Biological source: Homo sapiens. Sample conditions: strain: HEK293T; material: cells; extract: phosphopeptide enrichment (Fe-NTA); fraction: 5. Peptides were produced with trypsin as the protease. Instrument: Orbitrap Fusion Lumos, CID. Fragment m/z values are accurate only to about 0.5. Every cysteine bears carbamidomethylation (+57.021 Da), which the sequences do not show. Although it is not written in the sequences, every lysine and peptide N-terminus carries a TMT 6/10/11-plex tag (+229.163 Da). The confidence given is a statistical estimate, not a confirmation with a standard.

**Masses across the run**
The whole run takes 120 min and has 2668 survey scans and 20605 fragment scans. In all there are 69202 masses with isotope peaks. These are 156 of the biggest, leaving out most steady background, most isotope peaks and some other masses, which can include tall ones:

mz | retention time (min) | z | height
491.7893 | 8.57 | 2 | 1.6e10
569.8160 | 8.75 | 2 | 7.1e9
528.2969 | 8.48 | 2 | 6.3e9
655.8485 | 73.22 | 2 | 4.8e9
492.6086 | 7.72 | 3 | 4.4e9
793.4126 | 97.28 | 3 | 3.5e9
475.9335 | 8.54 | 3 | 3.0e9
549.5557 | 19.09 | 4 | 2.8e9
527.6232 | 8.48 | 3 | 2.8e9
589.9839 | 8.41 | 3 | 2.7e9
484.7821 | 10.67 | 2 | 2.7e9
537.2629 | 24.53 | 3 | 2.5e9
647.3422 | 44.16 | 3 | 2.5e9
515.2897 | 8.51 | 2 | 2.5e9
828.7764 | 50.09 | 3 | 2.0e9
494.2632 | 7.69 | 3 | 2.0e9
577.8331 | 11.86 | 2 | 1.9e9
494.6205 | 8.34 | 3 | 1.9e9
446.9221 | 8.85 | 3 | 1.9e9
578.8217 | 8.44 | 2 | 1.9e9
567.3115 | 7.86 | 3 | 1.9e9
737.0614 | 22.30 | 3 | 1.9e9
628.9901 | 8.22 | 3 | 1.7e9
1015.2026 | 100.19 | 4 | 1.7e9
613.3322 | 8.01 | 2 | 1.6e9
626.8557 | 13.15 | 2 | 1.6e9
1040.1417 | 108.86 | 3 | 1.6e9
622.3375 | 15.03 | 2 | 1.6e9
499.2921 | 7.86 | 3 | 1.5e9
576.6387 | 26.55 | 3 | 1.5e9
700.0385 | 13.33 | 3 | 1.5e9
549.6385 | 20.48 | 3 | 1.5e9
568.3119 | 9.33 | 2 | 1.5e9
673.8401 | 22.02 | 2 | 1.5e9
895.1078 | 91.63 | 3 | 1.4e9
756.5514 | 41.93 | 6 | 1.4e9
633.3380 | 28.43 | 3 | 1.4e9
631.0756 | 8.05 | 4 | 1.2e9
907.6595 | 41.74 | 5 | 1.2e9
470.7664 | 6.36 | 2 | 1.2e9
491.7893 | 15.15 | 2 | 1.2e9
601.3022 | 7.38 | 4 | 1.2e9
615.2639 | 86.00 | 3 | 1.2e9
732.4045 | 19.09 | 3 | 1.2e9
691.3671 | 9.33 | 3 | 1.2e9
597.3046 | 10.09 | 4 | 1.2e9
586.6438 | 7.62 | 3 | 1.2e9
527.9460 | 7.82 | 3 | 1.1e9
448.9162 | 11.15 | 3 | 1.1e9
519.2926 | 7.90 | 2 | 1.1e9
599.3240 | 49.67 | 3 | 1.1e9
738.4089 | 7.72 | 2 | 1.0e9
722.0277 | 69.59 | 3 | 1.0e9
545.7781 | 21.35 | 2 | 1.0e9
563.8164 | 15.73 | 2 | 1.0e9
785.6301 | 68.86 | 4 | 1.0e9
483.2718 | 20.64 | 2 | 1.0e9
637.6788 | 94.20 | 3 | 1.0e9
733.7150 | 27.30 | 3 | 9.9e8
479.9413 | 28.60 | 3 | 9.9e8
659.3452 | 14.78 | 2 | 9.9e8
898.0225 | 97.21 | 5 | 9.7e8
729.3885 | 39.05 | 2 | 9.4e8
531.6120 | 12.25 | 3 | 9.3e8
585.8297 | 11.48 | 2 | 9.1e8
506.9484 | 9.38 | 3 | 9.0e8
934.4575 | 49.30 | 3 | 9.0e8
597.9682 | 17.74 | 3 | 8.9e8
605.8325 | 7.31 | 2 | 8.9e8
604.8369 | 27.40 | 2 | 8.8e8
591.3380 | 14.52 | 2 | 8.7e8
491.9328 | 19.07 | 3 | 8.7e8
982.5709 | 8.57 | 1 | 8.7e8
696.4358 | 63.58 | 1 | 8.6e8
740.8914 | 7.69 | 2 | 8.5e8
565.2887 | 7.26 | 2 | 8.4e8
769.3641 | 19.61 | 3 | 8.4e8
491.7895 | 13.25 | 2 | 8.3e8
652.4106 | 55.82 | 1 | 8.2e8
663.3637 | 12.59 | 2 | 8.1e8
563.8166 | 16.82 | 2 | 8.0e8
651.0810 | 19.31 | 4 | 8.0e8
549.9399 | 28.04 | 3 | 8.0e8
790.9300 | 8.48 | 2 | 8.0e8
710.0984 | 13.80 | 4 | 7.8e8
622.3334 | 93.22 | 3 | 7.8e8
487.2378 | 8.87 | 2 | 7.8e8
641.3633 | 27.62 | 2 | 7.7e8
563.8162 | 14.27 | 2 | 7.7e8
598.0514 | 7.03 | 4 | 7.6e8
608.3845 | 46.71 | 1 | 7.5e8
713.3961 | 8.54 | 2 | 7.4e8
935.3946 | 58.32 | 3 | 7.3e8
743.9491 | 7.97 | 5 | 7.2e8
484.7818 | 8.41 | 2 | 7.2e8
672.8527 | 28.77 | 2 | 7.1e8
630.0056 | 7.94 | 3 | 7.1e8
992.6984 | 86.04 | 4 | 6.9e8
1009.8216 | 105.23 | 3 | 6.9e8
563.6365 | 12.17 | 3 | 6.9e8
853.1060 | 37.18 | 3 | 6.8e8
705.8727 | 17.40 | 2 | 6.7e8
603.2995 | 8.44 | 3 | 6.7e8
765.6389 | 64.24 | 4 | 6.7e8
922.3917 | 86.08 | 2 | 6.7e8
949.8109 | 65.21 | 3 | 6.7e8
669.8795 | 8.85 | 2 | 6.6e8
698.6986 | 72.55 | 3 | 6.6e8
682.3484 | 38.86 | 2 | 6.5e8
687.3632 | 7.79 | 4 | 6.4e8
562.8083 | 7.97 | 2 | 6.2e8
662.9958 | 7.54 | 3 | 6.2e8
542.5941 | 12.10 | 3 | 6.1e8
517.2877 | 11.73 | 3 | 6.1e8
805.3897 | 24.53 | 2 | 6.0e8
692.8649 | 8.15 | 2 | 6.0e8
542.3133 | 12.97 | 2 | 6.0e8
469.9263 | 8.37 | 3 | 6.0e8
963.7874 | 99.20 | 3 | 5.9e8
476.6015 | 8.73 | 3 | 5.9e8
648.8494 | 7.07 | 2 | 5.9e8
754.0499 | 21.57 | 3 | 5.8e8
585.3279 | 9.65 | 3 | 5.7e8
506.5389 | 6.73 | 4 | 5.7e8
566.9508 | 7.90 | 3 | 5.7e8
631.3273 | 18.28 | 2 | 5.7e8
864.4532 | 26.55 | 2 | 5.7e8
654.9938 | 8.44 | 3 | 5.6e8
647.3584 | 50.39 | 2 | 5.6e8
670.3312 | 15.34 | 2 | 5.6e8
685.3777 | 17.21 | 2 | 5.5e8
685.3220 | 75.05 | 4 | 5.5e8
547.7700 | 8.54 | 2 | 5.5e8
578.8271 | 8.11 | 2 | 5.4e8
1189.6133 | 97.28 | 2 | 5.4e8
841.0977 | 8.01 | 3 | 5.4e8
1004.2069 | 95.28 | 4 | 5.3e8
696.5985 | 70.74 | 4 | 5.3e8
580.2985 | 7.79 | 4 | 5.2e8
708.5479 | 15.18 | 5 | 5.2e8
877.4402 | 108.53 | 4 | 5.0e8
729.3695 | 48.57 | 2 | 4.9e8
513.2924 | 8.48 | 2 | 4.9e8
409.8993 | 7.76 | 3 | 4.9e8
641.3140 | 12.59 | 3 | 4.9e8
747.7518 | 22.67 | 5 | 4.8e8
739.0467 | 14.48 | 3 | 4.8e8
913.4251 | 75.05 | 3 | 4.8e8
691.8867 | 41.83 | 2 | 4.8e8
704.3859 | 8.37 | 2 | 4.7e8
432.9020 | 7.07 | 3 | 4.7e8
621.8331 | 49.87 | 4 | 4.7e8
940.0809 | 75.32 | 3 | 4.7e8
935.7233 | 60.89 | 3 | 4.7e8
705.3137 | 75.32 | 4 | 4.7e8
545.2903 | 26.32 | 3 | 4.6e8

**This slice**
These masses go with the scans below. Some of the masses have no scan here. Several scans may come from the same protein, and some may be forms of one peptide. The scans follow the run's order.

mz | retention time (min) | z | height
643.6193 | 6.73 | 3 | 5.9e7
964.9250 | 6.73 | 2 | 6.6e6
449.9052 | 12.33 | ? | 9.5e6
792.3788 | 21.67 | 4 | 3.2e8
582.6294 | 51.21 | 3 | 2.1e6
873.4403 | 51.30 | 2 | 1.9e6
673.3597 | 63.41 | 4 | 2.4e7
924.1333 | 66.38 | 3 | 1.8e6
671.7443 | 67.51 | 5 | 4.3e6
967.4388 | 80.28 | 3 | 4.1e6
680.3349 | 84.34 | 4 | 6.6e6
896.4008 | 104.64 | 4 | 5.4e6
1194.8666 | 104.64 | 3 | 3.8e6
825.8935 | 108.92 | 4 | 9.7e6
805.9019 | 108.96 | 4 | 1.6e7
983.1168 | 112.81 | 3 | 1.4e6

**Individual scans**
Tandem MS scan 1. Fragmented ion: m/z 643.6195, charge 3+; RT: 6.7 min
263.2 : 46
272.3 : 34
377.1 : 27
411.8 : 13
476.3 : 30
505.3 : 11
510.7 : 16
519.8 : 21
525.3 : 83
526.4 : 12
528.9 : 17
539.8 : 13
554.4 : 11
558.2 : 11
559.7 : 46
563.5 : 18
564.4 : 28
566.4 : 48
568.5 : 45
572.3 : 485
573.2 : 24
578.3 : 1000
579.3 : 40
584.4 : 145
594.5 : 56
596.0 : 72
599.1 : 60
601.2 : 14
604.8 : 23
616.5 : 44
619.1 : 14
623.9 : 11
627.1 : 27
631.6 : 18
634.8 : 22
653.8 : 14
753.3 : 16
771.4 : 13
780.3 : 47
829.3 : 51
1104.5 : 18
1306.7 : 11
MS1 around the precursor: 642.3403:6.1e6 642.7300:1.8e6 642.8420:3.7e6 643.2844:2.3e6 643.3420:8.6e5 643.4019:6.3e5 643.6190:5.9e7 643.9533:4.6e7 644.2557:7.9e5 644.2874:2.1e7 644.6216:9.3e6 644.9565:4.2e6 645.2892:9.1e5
Fragment annotation:
m/z 263.2: y4²⁺
m/z 272.3: y2
m/z 476.3: b7-H3PO4²⁺
m/z 519.8: b8-H3PO4²⁺
m/z 525.3: y4
m/z 526.4: y4 13C
m/z 616.5: b4
m/z 780.3: b12-H3PO4²⁺
m/z 1306.7: b10-H3PO4
Sequences that fit:
1) LSGEHS(ph)ESST(ph)PRPR (0.85)
2) LSGEHS(ph)ESS(ph)TPRPR (0.05)
3) LSGEHS(ph)ES(ph)STPRPR (0.05)
Localization is not certain.
Protein: Pogo transposable element with ZNF domain (POGZ, Q7Z3K3)

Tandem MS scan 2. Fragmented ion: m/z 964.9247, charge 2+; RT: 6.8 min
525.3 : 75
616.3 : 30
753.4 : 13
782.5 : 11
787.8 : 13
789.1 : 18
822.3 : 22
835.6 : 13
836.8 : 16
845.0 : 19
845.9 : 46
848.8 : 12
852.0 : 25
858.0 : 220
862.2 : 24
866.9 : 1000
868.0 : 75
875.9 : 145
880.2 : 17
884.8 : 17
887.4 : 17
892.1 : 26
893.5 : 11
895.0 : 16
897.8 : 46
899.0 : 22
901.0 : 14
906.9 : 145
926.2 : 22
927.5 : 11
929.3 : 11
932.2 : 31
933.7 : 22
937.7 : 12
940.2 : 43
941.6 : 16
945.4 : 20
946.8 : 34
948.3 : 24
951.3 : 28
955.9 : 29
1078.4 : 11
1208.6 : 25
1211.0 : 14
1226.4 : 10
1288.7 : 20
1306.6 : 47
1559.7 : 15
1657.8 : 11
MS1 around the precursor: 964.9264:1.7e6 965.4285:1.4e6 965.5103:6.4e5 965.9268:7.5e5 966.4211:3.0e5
Fragment annotation:
m/z 525.3: y4
m/z 616.3: b4
m/z 782.5: y7-H3PO4
m/z 822.3: b6-H3PO4
m/z 862.2: y7-H2O
m/z 951.3: b7-H3PO4
m/z 955.9: prec-H2O²⁺
m/z 1078.4: y9-H3PO4
m/z 1306.6: b10-H3PO4
m/z 1559.7: b12-H3PO4
Sequences that fit:
1) LSGEHS(ph)ESST(ph)PRPR (0.45)
2) LSGEHS(ph)ES(ph)STPRPR (0.10)
3) LSGEHSES(ph)ST(ph)PRPR (0.10)
4) LSGEHS(ph)ESS(ph)TPRPR (0.10)
Localization is not certain.
Protein: Pogo transposable element with ZNF domain (POGZ, Q7Z3K3), if the peptide is right

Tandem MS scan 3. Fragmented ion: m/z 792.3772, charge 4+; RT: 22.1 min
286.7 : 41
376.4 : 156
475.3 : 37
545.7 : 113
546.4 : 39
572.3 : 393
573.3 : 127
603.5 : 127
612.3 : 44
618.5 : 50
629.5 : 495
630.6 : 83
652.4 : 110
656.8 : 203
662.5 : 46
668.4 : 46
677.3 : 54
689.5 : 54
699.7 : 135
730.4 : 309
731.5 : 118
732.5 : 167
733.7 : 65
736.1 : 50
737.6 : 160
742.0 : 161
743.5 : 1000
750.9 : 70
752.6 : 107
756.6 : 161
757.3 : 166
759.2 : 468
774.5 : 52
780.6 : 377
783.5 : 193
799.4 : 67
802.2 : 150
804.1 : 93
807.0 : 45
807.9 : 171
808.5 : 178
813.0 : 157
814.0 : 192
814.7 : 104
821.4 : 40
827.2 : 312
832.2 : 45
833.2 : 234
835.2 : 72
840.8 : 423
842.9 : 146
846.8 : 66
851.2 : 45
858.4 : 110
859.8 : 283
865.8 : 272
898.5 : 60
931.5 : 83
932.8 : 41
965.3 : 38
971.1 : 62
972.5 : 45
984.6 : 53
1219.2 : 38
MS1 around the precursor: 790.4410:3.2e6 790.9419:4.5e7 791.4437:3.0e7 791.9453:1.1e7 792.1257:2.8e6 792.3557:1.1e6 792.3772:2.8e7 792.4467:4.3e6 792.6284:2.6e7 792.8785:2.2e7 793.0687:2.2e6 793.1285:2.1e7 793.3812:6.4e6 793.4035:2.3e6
Fragment annotation:
m/z 286.7: y3²⁺
m/z 376.4: y1
m/z 475.3: y2
m/z 545.7: b6-H3PO4²⁺
m/z 572.3: y3
m/z 573.3: y3 13C
m/z 603.5: b7-H3PO4²⁺
m/z 612.3: y4-NH3
m/z 629.5: y4
m/z 630.6: y4 13C
m/z 652.4: b7²⁺
m/z 677.3: y11²⁺
m/z 730.4: y5
m/z 731.5: y5 13C
m/z 732.5: b14³⁺
m/z 742.0: y12²⁺
m/z 780.6: b17-H3PO4³⁺
m/z 783.5: y6-H2O or b16-H2O³⁺
m/z 799.4: y13²⁺
m/z 827.2: y20³⁺
m/z 842.9: b10²⁺
m/z 858.4: y7 or b11-H3PO4²⁺
m/z 865.8: b19³⁺ or b20-H3PO4³⁺
m/z 972.5: y8
m/z 984.6: b13-H3PO4²⁺
m/z 1219.2: b17²⁺
Sequences that fit:
1) TKFAS(ph)DDEHDEHDENGATGPVK (0.75)
2) T(ph)KFASDDEHDEHDENGATGPVK (0.25)
Localization is not certain.
Protein: Lupus La protein (SSB, P05455)

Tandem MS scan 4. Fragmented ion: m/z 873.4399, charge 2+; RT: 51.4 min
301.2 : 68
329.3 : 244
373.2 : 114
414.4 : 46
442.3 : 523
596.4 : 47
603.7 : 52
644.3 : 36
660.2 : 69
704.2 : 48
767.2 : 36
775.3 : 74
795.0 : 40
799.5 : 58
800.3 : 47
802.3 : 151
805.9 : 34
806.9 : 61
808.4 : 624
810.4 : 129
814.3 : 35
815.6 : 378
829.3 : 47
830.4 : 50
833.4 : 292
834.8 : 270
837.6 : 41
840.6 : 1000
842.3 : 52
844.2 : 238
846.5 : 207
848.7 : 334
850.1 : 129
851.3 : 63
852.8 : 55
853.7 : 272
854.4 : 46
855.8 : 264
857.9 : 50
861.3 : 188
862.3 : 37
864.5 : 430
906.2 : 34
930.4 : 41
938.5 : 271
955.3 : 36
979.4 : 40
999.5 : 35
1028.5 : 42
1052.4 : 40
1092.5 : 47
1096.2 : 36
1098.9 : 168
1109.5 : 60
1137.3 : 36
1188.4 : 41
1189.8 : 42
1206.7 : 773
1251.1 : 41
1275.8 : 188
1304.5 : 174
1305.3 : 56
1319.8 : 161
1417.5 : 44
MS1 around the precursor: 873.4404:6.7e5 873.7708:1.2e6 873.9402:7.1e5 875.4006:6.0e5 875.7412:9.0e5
Fragment annotation:
m/z 301.2: a1
m/z 329.3: b1
m/z 373.2: y3
m/z 414.4: a2
m/z 442.3: b2
m/z 596.4: b4
m/z 808.4: b6
m/z 837.6: a7
m/z 840.6: y8-H3PO4
m/z 864.5: prec-H2O²⁺
m/z 938.5: y8
m/z 979.4: b8
m/z 1052.4: y10-H3PO4
m/z 1092.5: b9
m/z 1109.5: y11-H3PO4
m/z 1189.8: b10-NH3
m/z 1206.7: b10
m/z 1275.8: b11-H3PO4
m/z 1304.5: y12
m/z 1305.3: y12 13C
m/z 1319.8: y13-H3PO4
Sequences that fit:
1) VLPGPDGNINS(ph)PTR (0.98)
Protein: Pogo transposable element with ZNF domain (POGZ, Q7Z3K3)

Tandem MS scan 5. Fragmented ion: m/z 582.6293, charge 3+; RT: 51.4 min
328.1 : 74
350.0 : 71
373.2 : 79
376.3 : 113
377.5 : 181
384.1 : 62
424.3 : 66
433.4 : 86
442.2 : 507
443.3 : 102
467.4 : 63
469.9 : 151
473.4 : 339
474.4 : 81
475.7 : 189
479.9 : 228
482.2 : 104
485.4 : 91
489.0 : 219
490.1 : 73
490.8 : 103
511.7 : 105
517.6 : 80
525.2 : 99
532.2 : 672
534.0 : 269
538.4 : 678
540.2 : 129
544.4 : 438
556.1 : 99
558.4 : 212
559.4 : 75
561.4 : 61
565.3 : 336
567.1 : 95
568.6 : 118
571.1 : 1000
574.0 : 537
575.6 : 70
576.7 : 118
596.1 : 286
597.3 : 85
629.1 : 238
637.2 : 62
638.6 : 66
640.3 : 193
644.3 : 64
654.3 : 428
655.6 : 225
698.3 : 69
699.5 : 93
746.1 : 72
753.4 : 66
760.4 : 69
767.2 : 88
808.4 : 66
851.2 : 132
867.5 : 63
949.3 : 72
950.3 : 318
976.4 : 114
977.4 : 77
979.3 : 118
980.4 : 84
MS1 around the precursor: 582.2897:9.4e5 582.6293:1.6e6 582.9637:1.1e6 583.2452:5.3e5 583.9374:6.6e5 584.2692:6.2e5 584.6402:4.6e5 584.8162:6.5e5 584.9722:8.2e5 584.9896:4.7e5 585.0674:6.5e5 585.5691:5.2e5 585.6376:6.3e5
Same neutral mass as scan 4, in a different charge state and at about the same time. Shared peaks include that scan's b2, b6, b8 and y3.
Fragment annotation:
m/z 373.2: y3
m/z 384.1: y6²⁺
m/z 433.4: b7²⁺
m/z 442.2: b2
m/z 443.3: b2 13C
m/z 469.9: y8²⁺
m/z 540.2: y4
m/z 556.1: y5-H3PO4
m/z 575.6: y10²⁺
m/z 576.7: prec-H2O³⁺
m/z 637.2: y5-NH3
m/z 654.3: y5
m/z 767.2: y6
m/z 808.4: b6
m/z 979.3: b8
m/z 980.4: b8 13C
Sequences that fit:
1) VLPGPDGNINS(ph)PTR (0.95)
Protein: Pogo transposable element with ZNF domain (POGZ, Q7Z3K3)

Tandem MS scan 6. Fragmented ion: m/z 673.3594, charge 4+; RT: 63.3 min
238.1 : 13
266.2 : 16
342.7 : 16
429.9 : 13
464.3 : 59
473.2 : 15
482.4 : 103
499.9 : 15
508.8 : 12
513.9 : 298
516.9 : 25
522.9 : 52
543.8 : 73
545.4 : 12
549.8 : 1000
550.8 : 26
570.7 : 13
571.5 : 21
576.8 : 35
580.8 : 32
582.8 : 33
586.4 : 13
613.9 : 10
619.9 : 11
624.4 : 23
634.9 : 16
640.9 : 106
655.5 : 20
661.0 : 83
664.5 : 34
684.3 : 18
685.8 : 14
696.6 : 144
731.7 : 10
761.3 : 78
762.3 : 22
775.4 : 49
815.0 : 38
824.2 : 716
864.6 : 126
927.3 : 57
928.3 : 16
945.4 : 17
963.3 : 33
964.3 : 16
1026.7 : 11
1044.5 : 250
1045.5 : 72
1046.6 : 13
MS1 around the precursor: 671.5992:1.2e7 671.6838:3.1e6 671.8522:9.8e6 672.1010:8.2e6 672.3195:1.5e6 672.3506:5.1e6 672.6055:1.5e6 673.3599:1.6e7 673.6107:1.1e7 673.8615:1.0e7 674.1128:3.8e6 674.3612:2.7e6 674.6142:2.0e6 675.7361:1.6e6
Fragment annotation:
m/z 482.4: y6²⁺ or y9-H2O³⁺
m/z 549.8: y11³⁺
m/z 571.5: b9²⁺
m/z 582.8: y12³⁺
m/z 661.0: y7²⁺
m/z 696.6: y8²⁺
m/z 761.3: b5
m/z 762.3: b5 13C
m/z 815.0: y11-H2O²⁺
m/z 824.2: y11²⁺
m/z 864.6: b13²⁺ or y12-H2O²⁺
m/z 927.3: b7-H2O
m/z 928.3: b7-H2O 13C
m/z 963.3: y6
m/z 964.3: y6 13C
m/z 1044.5: b8
m/z 1045.5: b8 13C
Sequences that fit:
1) SLDSEPSVPSAAKPPS(ph)PEK (0.99)
Protein: Pogo transposable element with ZNF domain (POGZ, Q7Z3K3)

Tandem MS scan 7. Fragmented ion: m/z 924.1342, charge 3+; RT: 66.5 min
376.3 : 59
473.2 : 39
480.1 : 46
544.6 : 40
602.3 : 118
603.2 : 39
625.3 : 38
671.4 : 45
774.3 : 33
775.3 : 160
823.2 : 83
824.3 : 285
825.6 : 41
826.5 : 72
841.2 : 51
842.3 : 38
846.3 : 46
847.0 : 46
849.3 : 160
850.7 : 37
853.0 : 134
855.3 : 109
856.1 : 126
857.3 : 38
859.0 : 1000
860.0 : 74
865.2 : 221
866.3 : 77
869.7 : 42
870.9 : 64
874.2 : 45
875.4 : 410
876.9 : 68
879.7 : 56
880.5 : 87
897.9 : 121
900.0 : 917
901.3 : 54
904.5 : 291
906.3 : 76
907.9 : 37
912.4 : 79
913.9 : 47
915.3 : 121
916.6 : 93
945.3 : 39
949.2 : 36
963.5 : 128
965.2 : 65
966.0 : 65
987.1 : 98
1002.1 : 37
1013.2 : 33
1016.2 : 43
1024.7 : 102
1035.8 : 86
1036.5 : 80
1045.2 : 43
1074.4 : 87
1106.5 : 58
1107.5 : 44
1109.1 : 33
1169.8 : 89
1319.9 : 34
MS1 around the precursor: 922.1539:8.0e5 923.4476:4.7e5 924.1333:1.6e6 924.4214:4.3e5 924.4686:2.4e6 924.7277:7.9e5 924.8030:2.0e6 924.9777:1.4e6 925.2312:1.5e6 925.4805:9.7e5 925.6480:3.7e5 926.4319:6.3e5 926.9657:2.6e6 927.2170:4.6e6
Fragment annotation:
m/z 376.3: y1
m/z 602.3: y3
m/z 603.2: y3 13C
m/z 625.3: b3
m/z 671.4: y4-H3PO4
m/z 775.3: y10²⁺ or y11-H3PO4²⁺
m/z 841.2: b5
m/z 849.3: y5-NH3
m/z 855.3: b13-H3PO4²⁺
m/z 963.5: y6
m/z 1024.7: y16-H3PO4²⁺
m/z 1106.5: b8-H2O
m/z 1107.5: b8-H2O 13C
Sequences that fit:
1) S(ph)LDSEPSVPSAAKPPS(ph)PEK (0.90)
2) SLDS(ph)EPSVPSAAKPPS(ph)PEK (0.10)
Localization is not certain.
Protein: Pogo transposable element with ZNF domain (POGZ, Q7Z3K3)

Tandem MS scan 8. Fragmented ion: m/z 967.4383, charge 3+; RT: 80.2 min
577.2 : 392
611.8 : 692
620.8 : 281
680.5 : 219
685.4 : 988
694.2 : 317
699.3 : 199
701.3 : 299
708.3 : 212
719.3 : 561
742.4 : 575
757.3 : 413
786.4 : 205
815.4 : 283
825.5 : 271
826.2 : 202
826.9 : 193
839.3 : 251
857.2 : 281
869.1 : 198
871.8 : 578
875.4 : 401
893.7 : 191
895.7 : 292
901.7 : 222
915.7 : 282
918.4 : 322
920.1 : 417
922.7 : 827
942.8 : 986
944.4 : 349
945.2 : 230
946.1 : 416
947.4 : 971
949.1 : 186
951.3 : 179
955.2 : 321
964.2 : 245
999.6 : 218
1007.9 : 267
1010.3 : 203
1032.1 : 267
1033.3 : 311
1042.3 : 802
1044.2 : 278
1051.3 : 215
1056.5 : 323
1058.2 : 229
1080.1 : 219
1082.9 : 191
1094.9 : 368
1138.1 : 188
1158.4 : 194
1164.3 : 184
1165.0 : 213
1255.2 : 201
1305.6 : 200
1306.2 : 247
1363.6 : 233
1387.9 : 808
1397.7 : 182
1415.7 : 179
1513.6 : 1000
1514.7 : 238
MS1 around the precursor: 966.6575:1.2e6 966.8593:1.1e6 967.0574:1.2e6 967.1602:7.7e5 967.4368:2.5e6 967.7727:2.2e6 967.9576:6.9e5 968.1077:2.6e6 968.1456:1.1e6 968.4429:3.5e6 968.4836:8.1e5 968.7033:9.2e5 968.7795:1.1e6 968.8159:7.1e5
Fragment annotation:
m/z 577.2: b8²⁺
m/z 620.8: b9²⁺
m/z 694.2: b10²⁺
m/z 701.3: y6-H2O
m/z 719.3: y6
m/z 742.4: b4
m/z 757.3: y13²⁺
m/z 825.5: y15-H3PO4²⁺
m/z 871.8: b13²⁺
m/z 875.4: y8-H3PO4
m/z 920.1: b14-H2O²⁺
m/z 1007.9: b16²⁺
m/z 1044.2: y9
m/z 1051.3: y18²⁺
m/z 1080.1: y19²⁺
m/z 1158.4: y10
m/z 1255.2: b20-H2O²⁺
m/z 1363.6: b22²⁺
m/z 1415.7: y13-H3PO4
m/z 1513.6: y13
m/z 1514.7: y13 13C
Sequences that fit:
1) DHFLGPQESFPEENASS(ph)PFTQAR (0.95)
Protein: Protein unc-13 homolog B (UNC13B, O14795)

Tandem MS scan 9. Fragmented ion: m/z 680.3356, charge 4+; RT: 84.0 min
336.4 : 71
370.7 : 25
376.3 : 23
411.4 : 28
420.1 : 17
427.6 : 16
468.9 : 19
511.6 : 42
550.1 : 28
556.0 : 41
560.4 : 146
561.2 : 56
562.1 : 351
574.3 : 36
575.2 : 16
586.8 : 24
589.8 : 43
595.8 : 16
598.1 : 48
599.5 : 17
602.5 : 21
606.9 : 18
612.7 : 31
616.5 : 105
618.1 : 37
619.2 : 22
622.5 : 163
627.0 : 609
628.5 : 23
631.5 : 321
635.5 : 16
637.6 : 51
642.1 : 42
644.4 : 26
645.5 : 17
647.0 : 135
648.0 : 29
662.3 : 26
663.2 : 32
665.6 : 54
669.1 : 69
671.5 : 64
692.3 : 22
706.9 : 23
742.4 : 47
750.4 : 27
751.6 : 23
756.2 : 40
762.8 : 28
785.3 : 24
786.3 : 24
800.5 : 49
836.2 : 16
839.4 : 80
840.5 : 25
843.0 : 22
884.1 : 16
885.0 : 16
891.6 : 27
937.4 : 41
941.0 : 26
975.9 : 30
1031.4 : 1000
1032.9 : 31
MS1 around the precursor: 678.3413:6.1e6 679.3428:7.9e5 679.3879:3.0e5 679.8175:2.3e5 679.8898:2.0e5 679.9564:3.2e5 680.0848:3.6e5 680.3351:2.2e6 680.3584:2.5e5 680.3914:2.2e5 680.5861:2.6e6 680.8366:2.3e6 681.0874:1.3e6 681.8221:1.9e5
Fragment annotation:
m/z 560.4: y8²⁺
m/z 574.3: y3
m/z 575.2: y3 13C
m/z 598.1: b4
m/z 616.5: y10-H3PO4²⁺ or y9²⁺
m/z 669.1: b5
m/z 706.9: y11-H3PO4²⁺
m/z 750.4: y12-H3PO4²⁺
m/z 756.2: b6
m/z 839.4: b7-H3PO4
m/z 840.5: b7-H3PO4 13C
m/z 937.4: b7
Sequences that fit:
1) TAPVAST(ph)PSST(ph)PIPALS(ph)PPTK (0.40)
2) TAPVAST(ph)PSS(ph)TPIPALS(ph)PPTK (0.15)
3) TAPVAS(ph)TPSST(ph)PIPALS(ph)PPTK (0.15)
4) TAPVASTPS(ph)ST(ph)PIPALS(ph)PPTK (0.05)
Localization is not certain.
Protein: Pogo transposable element with ZNF domain (POGZ, Q7Z3K3), if the peptide is right

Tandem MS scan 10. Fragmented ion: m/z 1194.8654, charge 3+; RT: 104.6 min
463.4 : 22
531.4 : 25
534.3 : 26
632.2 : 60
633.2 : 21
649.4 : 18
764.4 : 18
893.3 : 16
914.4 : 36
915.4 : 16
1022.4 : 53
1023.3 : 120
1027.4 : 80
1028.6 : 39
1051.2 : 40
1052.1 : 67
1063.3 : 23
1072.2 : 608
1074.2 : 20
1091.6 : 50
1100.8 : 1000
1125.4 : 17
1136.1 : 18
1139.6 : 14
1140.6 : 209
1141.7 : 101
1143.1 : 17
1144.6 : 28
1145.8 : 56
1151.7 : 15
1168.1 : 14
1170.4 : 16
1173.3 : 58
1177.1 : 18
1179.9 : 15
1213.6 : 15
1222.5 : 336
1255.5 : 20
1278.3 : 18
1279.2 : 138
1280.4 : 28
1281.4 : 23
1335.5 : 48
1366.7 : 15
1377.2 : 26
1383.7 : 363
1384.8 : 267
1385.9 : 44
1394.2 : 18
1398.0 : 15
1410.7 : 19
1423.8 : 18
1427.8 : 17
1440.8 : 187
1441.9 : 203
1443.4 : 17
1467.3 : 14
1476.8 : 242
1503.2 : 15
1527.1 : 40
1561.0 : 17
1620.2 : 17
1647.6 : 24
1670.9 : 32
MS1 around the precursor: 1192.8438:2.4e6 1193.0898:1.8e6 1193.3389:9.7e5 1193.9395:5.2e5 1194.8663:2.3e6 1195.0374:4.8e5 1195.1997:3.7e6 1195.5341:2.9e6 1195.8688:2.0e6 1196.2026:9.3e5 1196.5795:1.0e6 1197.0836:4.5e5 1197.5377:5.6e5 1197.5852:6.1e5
Fragment annotation:
m/z 463.4: y2
m/z 534.3: y3
m/z 632.2: b4
m/z 633.2: b4 13C
m/z 914.4: b7
m/z 915.4: b7 13C
m/z 1022.4: y7
m/z 1023.3: y15²⁺
m/z 1027.4: b8
m/z 1028.6: b8 13C
m/z 1052.1: b17²⁺
m/z 1072.2: y16²⁺
m/z 1100.8: y17²⁺
m/z 1140.6: b9
m/z 1141.7: b9 13C
m/z 1144.6: y18-H3PO4²⁺
m/z 1222.5: y19²⁺
m/z 1280.4: y9
m/z 1281.4: y9 13C
m/z 1383.7: b11
m/z 1384.8: b11 13C
m/z 1440.8: b12
m/z 1441.9: b12 13C
m/z 1527.1: y25²⁺
m/z 1647.6: y12
Sequences that fit:
1) DGETPGQILGWGPPWDS(ph)AEEEEEDDASK (0.99)
Protein: NF-kappa-B inhibitor-like protein 1 (NFKBIL1, Q9UBC1)

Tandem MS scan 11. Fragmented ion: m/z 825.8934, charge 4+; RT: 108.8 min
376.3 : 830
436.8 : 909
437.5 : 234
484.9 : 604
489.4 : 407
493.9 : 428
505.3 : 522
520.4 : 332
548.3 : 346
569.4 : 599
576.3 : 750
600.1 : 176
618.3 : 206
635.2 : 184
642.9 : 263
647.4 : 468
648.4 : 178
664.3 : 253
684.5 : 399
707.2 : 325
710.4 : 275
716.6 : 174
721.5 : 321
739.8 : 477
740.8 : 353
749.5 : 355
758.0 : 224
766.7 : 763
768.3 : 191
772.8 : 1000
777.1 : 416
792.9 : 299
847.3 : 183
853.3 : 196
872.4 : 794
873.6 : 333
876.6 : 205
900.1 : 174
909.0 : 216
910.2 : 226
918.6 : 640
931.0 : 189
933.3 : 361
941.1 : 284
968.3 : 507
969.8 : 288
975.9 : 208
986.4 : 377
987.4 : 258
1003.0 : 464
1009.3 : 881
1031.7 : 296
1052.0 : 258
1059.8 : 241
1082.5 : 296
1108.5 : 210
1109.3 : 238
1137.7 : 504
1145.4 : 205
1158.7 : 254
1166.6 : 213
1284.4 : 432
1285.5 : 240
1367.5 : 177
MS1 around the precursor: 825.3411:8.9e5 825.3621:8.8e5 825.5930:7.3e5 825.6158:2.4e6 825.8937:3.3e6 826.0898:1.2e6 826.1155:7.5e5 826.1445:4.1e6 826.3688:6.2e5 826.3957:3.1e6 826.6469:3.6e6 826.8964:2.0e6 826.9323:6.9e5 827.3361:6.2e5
Fragment annotation:
m/z 376.3: y1
m/z 436.8: y6²⁺
m/z 493.9: y7²⁺
m/z 505.3: y2
m/z 576.3: y3
m/z 600.1: y9²⁺
m/z 642.9: b10²⁺
m/z 647.4: y4
m/z 648.4: y4 13C
m/z 664.3: y10²⁺
m/z 749.5: y12²⁺
m/z 853.3: b14-H3PO4²⁺
m/z 872.4: y6
m/z 873.6: y6 13C
m/z 918.6: y15²⁺
m/z 931.0: b15²⁺
m/z 968.3: b8-H3PO4
m/z 986.4: y7
m/z 1003.0: b17-H3PO4²⁺
m/z 1009.3: y16²⁺
m/z 1052.0: b17²⁺
m/z 1059.8: b18-H3PO4²⁺
m/z 1082.5: y17²⁺
m/z 1108.5: b18²⁺
m/z 1284.4: b10
m/z 1285.5: b10 13C
m/z 1367.5: b11-H3PO4
Sequences that fit:
1) SS(ph)GTASS(ph)VAFT(ph)PLQGLEIVNPQAAEK (0.10)
2) SS(ph)GTAS(ph)SVAFT(ph)PLQGLEIVNPQAAEK (0.10)
3) S(ph)SGTAS(ph)SVAFT(ph)PLQGLEIVNPQAAEK (0.10)
4) S(ph)S(ph)GTASSVAFT(ph)PLQGLEIVNPQAAEK (0.10)
Localization is not certain.
Protein: U4/U6 small nuclear ribonucleoprotein Prp31 (PRPF31, Q8WWY3), if the peptide is right

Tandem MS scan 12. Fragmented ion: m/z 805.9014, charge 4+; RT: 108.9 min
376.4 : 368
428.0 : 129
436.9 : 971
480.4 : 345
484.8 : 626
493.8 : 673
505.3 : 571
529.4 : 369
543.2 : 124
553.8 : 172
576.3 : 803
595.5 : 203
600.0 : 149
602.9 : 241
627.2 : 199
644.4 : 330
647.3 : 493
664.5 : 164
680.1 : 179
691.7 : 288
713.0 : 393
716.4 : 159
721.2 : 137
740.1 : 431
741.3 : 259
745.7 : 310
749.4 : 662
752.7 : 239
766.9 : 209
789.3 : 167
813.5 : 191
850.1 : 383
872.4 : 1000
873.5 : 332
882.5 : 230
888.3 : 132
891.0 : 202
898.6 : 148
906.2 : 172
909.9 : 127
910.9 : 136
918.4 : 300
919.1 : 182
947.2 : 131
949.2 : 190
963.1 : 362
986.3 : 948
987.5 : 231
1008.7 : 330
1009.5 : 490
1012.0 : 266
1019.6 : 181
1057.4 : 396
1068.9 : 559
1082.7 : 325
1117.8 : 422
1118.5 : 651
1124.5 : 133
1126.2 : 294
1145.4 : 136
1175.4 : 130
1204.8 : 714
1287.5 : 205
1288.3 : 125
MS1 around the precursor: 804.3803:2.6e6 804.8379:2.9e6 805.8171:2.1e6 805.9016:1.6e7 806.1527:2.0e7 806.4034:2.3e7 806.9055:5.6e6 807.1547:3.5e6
Fragment annotation:
m/z 376.4: y1
m/z 436.9: y6²⁺
m/z 493.8: y7²⁺ or b8²⁺
m/z 505.3: y2
m/z 543.2: y8²⁺
m/z 576.3: y3
m/z 600.0: y9²⁺
m/z 647.3: y4
m/z 664.5: y10²⁺
m/z 749.4: b13-H3PO4²⁺ or y12²⁺
m/z 789.3: b7-H3PO4 or b13-H2O²⁺
m/z 813.5: y13²⁺ or b14-H3PO4²⁺
m/z 872.4: y6
m/z 873.5: y6 13C
m/z 888.3: b8-H3PO4
m/z 891.0: b15²⁺
m/z 898.6: b16-H3PO4²⁺
m/z 918.4: y15²⁺
m/z 947.2: b16²⁺
m/z 963.1: b17-H3PO4²⁺
m/z 986.3: b8 or y7
m/z 1009.5: y16²⁺
m/z 1012.0: b17²⁺
m/z 1019.6: b18-H3PO4²⁺
m/z 1057.4: b9
m/z 1082.7: y17²⁺
m/z 1117.8: b19²⁺ or y18²⁺
m/z 1126.2: b20-H3PO4²⁺
m/z 1175.4: b20²⁺
m/z 1287.5: b11-H3PO4 or b22²⁺
Sequences that fit:
1) SS(ph)GTASSVAFT(ph)PLQGLEIVNPQAAEK (0.25)
2) SSGTAS(ph)SVAFT(ph)PLQGLEIVNPQAAEK (0.20)
3) SSGTASS(ph)VAFT(ph)PLQGLEIVNPQAAEK (0.15)
4) S(ph)SGTASSVAFT(ph)PLQGLEIVNPQAAEK (0.15)
Localization is not certain.
Protein: U4/U6 small nuclear ribonucleoprotein Prp31 (PRPF31, Q8WWY3), if the peptide is right

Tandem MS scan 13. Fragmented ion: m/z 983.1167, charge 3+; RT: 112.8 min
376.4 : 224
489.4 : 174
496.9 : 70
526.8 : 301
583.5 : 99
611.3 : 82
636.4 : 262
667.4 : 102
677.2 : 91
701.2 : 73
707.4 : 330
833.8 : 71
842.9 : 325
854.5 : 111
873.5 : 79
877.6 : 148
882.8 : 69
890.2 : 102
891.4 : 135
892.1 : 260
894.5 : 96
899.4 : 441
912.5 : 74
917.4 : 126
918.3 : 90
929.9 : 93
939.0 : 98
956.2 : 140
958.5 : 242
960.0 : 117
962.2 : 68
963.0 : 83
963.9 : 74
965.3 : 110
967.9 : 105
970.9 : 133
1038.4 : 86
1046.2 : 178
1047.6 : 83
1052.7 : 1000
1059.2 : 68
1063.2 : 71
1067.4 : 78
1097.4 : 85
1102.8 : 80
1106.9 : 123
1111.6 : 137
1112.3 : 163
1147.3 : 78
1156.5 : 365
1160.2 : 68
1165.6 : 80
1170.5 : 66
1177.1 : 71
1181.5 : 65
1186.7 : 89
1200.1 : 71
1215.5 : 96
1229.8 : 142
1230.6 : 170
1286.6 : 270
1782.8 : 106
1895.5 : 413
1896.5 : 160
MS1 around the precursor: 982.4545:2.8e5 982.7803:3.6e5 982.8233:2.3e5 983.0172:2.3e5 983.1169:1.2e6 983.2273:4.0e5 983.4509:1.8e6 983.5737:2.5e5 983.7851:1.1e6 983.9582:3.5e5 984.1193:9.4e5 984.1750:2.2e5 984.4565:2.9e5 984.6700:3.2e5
Fragment annotation:
m/z 376.4: y1
m/z 489.4: y2
m/z 526.8: y7²⁺
m/z 583.5: y8²⁺
m/z 636.4: y3
m/z 707.4: y4
m/z 842.9: b14-H3PO4²⁺
m/z 854.5: y5
m/z 882.8: b14-H2O²⁺
m/z 892.1: b14²⁺
m/z 899.4: b15-H3PO4²⁺
m/z 965.3: b7-H3PO4
m/z 1038.4: b17-H2O²⁺
m/z 1047.6: b17²⁺
m/z 1052.7: y7
m/z 1063.2: b7
m/z 1147.3: b19-H2O²⁺
m/z 1156.5: b19²⁺
m/z 1165.6: y8
m/z 1181.5: b20-H3PO4²⁺
m/z 1229.8: b20²⁺
m/z 1286.6: b21²⁺
m/z 1782.8: b14
m/z 1895.5: b15
m/z 1896.5: b15 13C
Sequences that fit:
1) SS(ph)PS(ph)LDSGDSDSEELPTFAFLK (0.20)
2) S(ph)S(ph)PSLDSGDSDSEELPTFAFLK (0.20)
3) SS(ph)PSLDS(ph)GDSDSEELPTFAFLK (0.10)
4) SS(ph)PSLDSGDS(ph)DSEELPTFAFLK (0.05)
Localization is not certain.
Protein: Structure-specific endonuclease subunit EME1 (EME1, Q96AY2), if the peptide is right

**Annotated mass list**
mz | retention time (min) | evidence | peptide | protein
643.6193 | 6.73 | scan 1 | LSGEHS(ph)ESST(ph)PRPR (site uncertain) | POGZ
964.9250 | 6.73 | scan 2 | LSGEHS(ph)ESST(ph)PRPR (only a guess) | POGZ, if the peptide is right
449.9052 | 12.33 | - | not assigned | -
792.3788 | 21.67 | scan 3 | TKFAS(ph)DDEHDEHDENGATGPVK (site uncertain) | SSB
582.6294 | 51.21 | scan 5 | VLPGPDGNINS(ph)PTR | POGZ
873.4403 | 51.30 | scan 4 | VLPGPDGNINS(ph)PTR | POGZ
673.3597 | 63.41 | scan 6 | SLDSEPSVPSAAKPPS(ph)PEK | POGZ
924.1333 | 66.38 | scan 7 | S(ph)LDSEPSVPSAAKPPS(ph)PEK (site uncertain) | POGZ
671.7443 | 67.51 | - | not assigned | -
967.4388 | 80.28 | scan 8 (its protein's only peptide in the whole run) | DHFLGPQESFPEENASS(ph)PFTQAR | UNC13B (rests on one peptide)
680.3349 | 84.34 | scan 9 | TAPVAST(ph)PSST(ph)PIPALS(ph)PPTK (only a guess) | POGZ, if the peptide is right
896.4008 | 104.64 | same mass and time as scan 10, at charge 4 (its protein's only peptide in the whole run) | DGETPGQILGWGPPWDS(ph)AEEEEEDDASK | NFKBIL1 (rests on one peptide)
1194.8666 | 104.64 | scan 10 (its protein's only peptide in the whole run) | DGETPGQILGWGPPWDS(ph)AEEEEEDDASK | NFKBIL1 (rests on one peptide)
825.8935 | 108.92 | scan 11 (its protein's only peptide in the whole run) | SS(ph)GTASS(ph)VAFT(ph)PLQGLEIVNPQAAEK (only a guess) | PRPF31, if the peptide is right (rests on one peptide)
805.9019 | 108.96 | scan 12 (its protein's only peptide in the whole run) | SS(ph)GTASSVAFT(ph)PLQGLEIVNPQAAEK (only a guess) | PRPF31, if the peptide is right (rests on one peptide)
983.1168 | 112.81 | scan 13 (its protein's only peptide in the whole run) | SS(ph)PS(ph)LDSGDSDSEELPTFAFLK (only a guess) | EME1, if the peptide is right (rests on one peptide)

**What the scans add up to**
- Scans 1, 4, 5, 6 and 7: 3 peptides of Pogo transposable element with ZNF domain (POGZ, Q7Z3K3). These scans cover residues 410-428, 1328-1341 and 1359-1372 of its 1410 residues. Scans 2 and 9 may belong here too.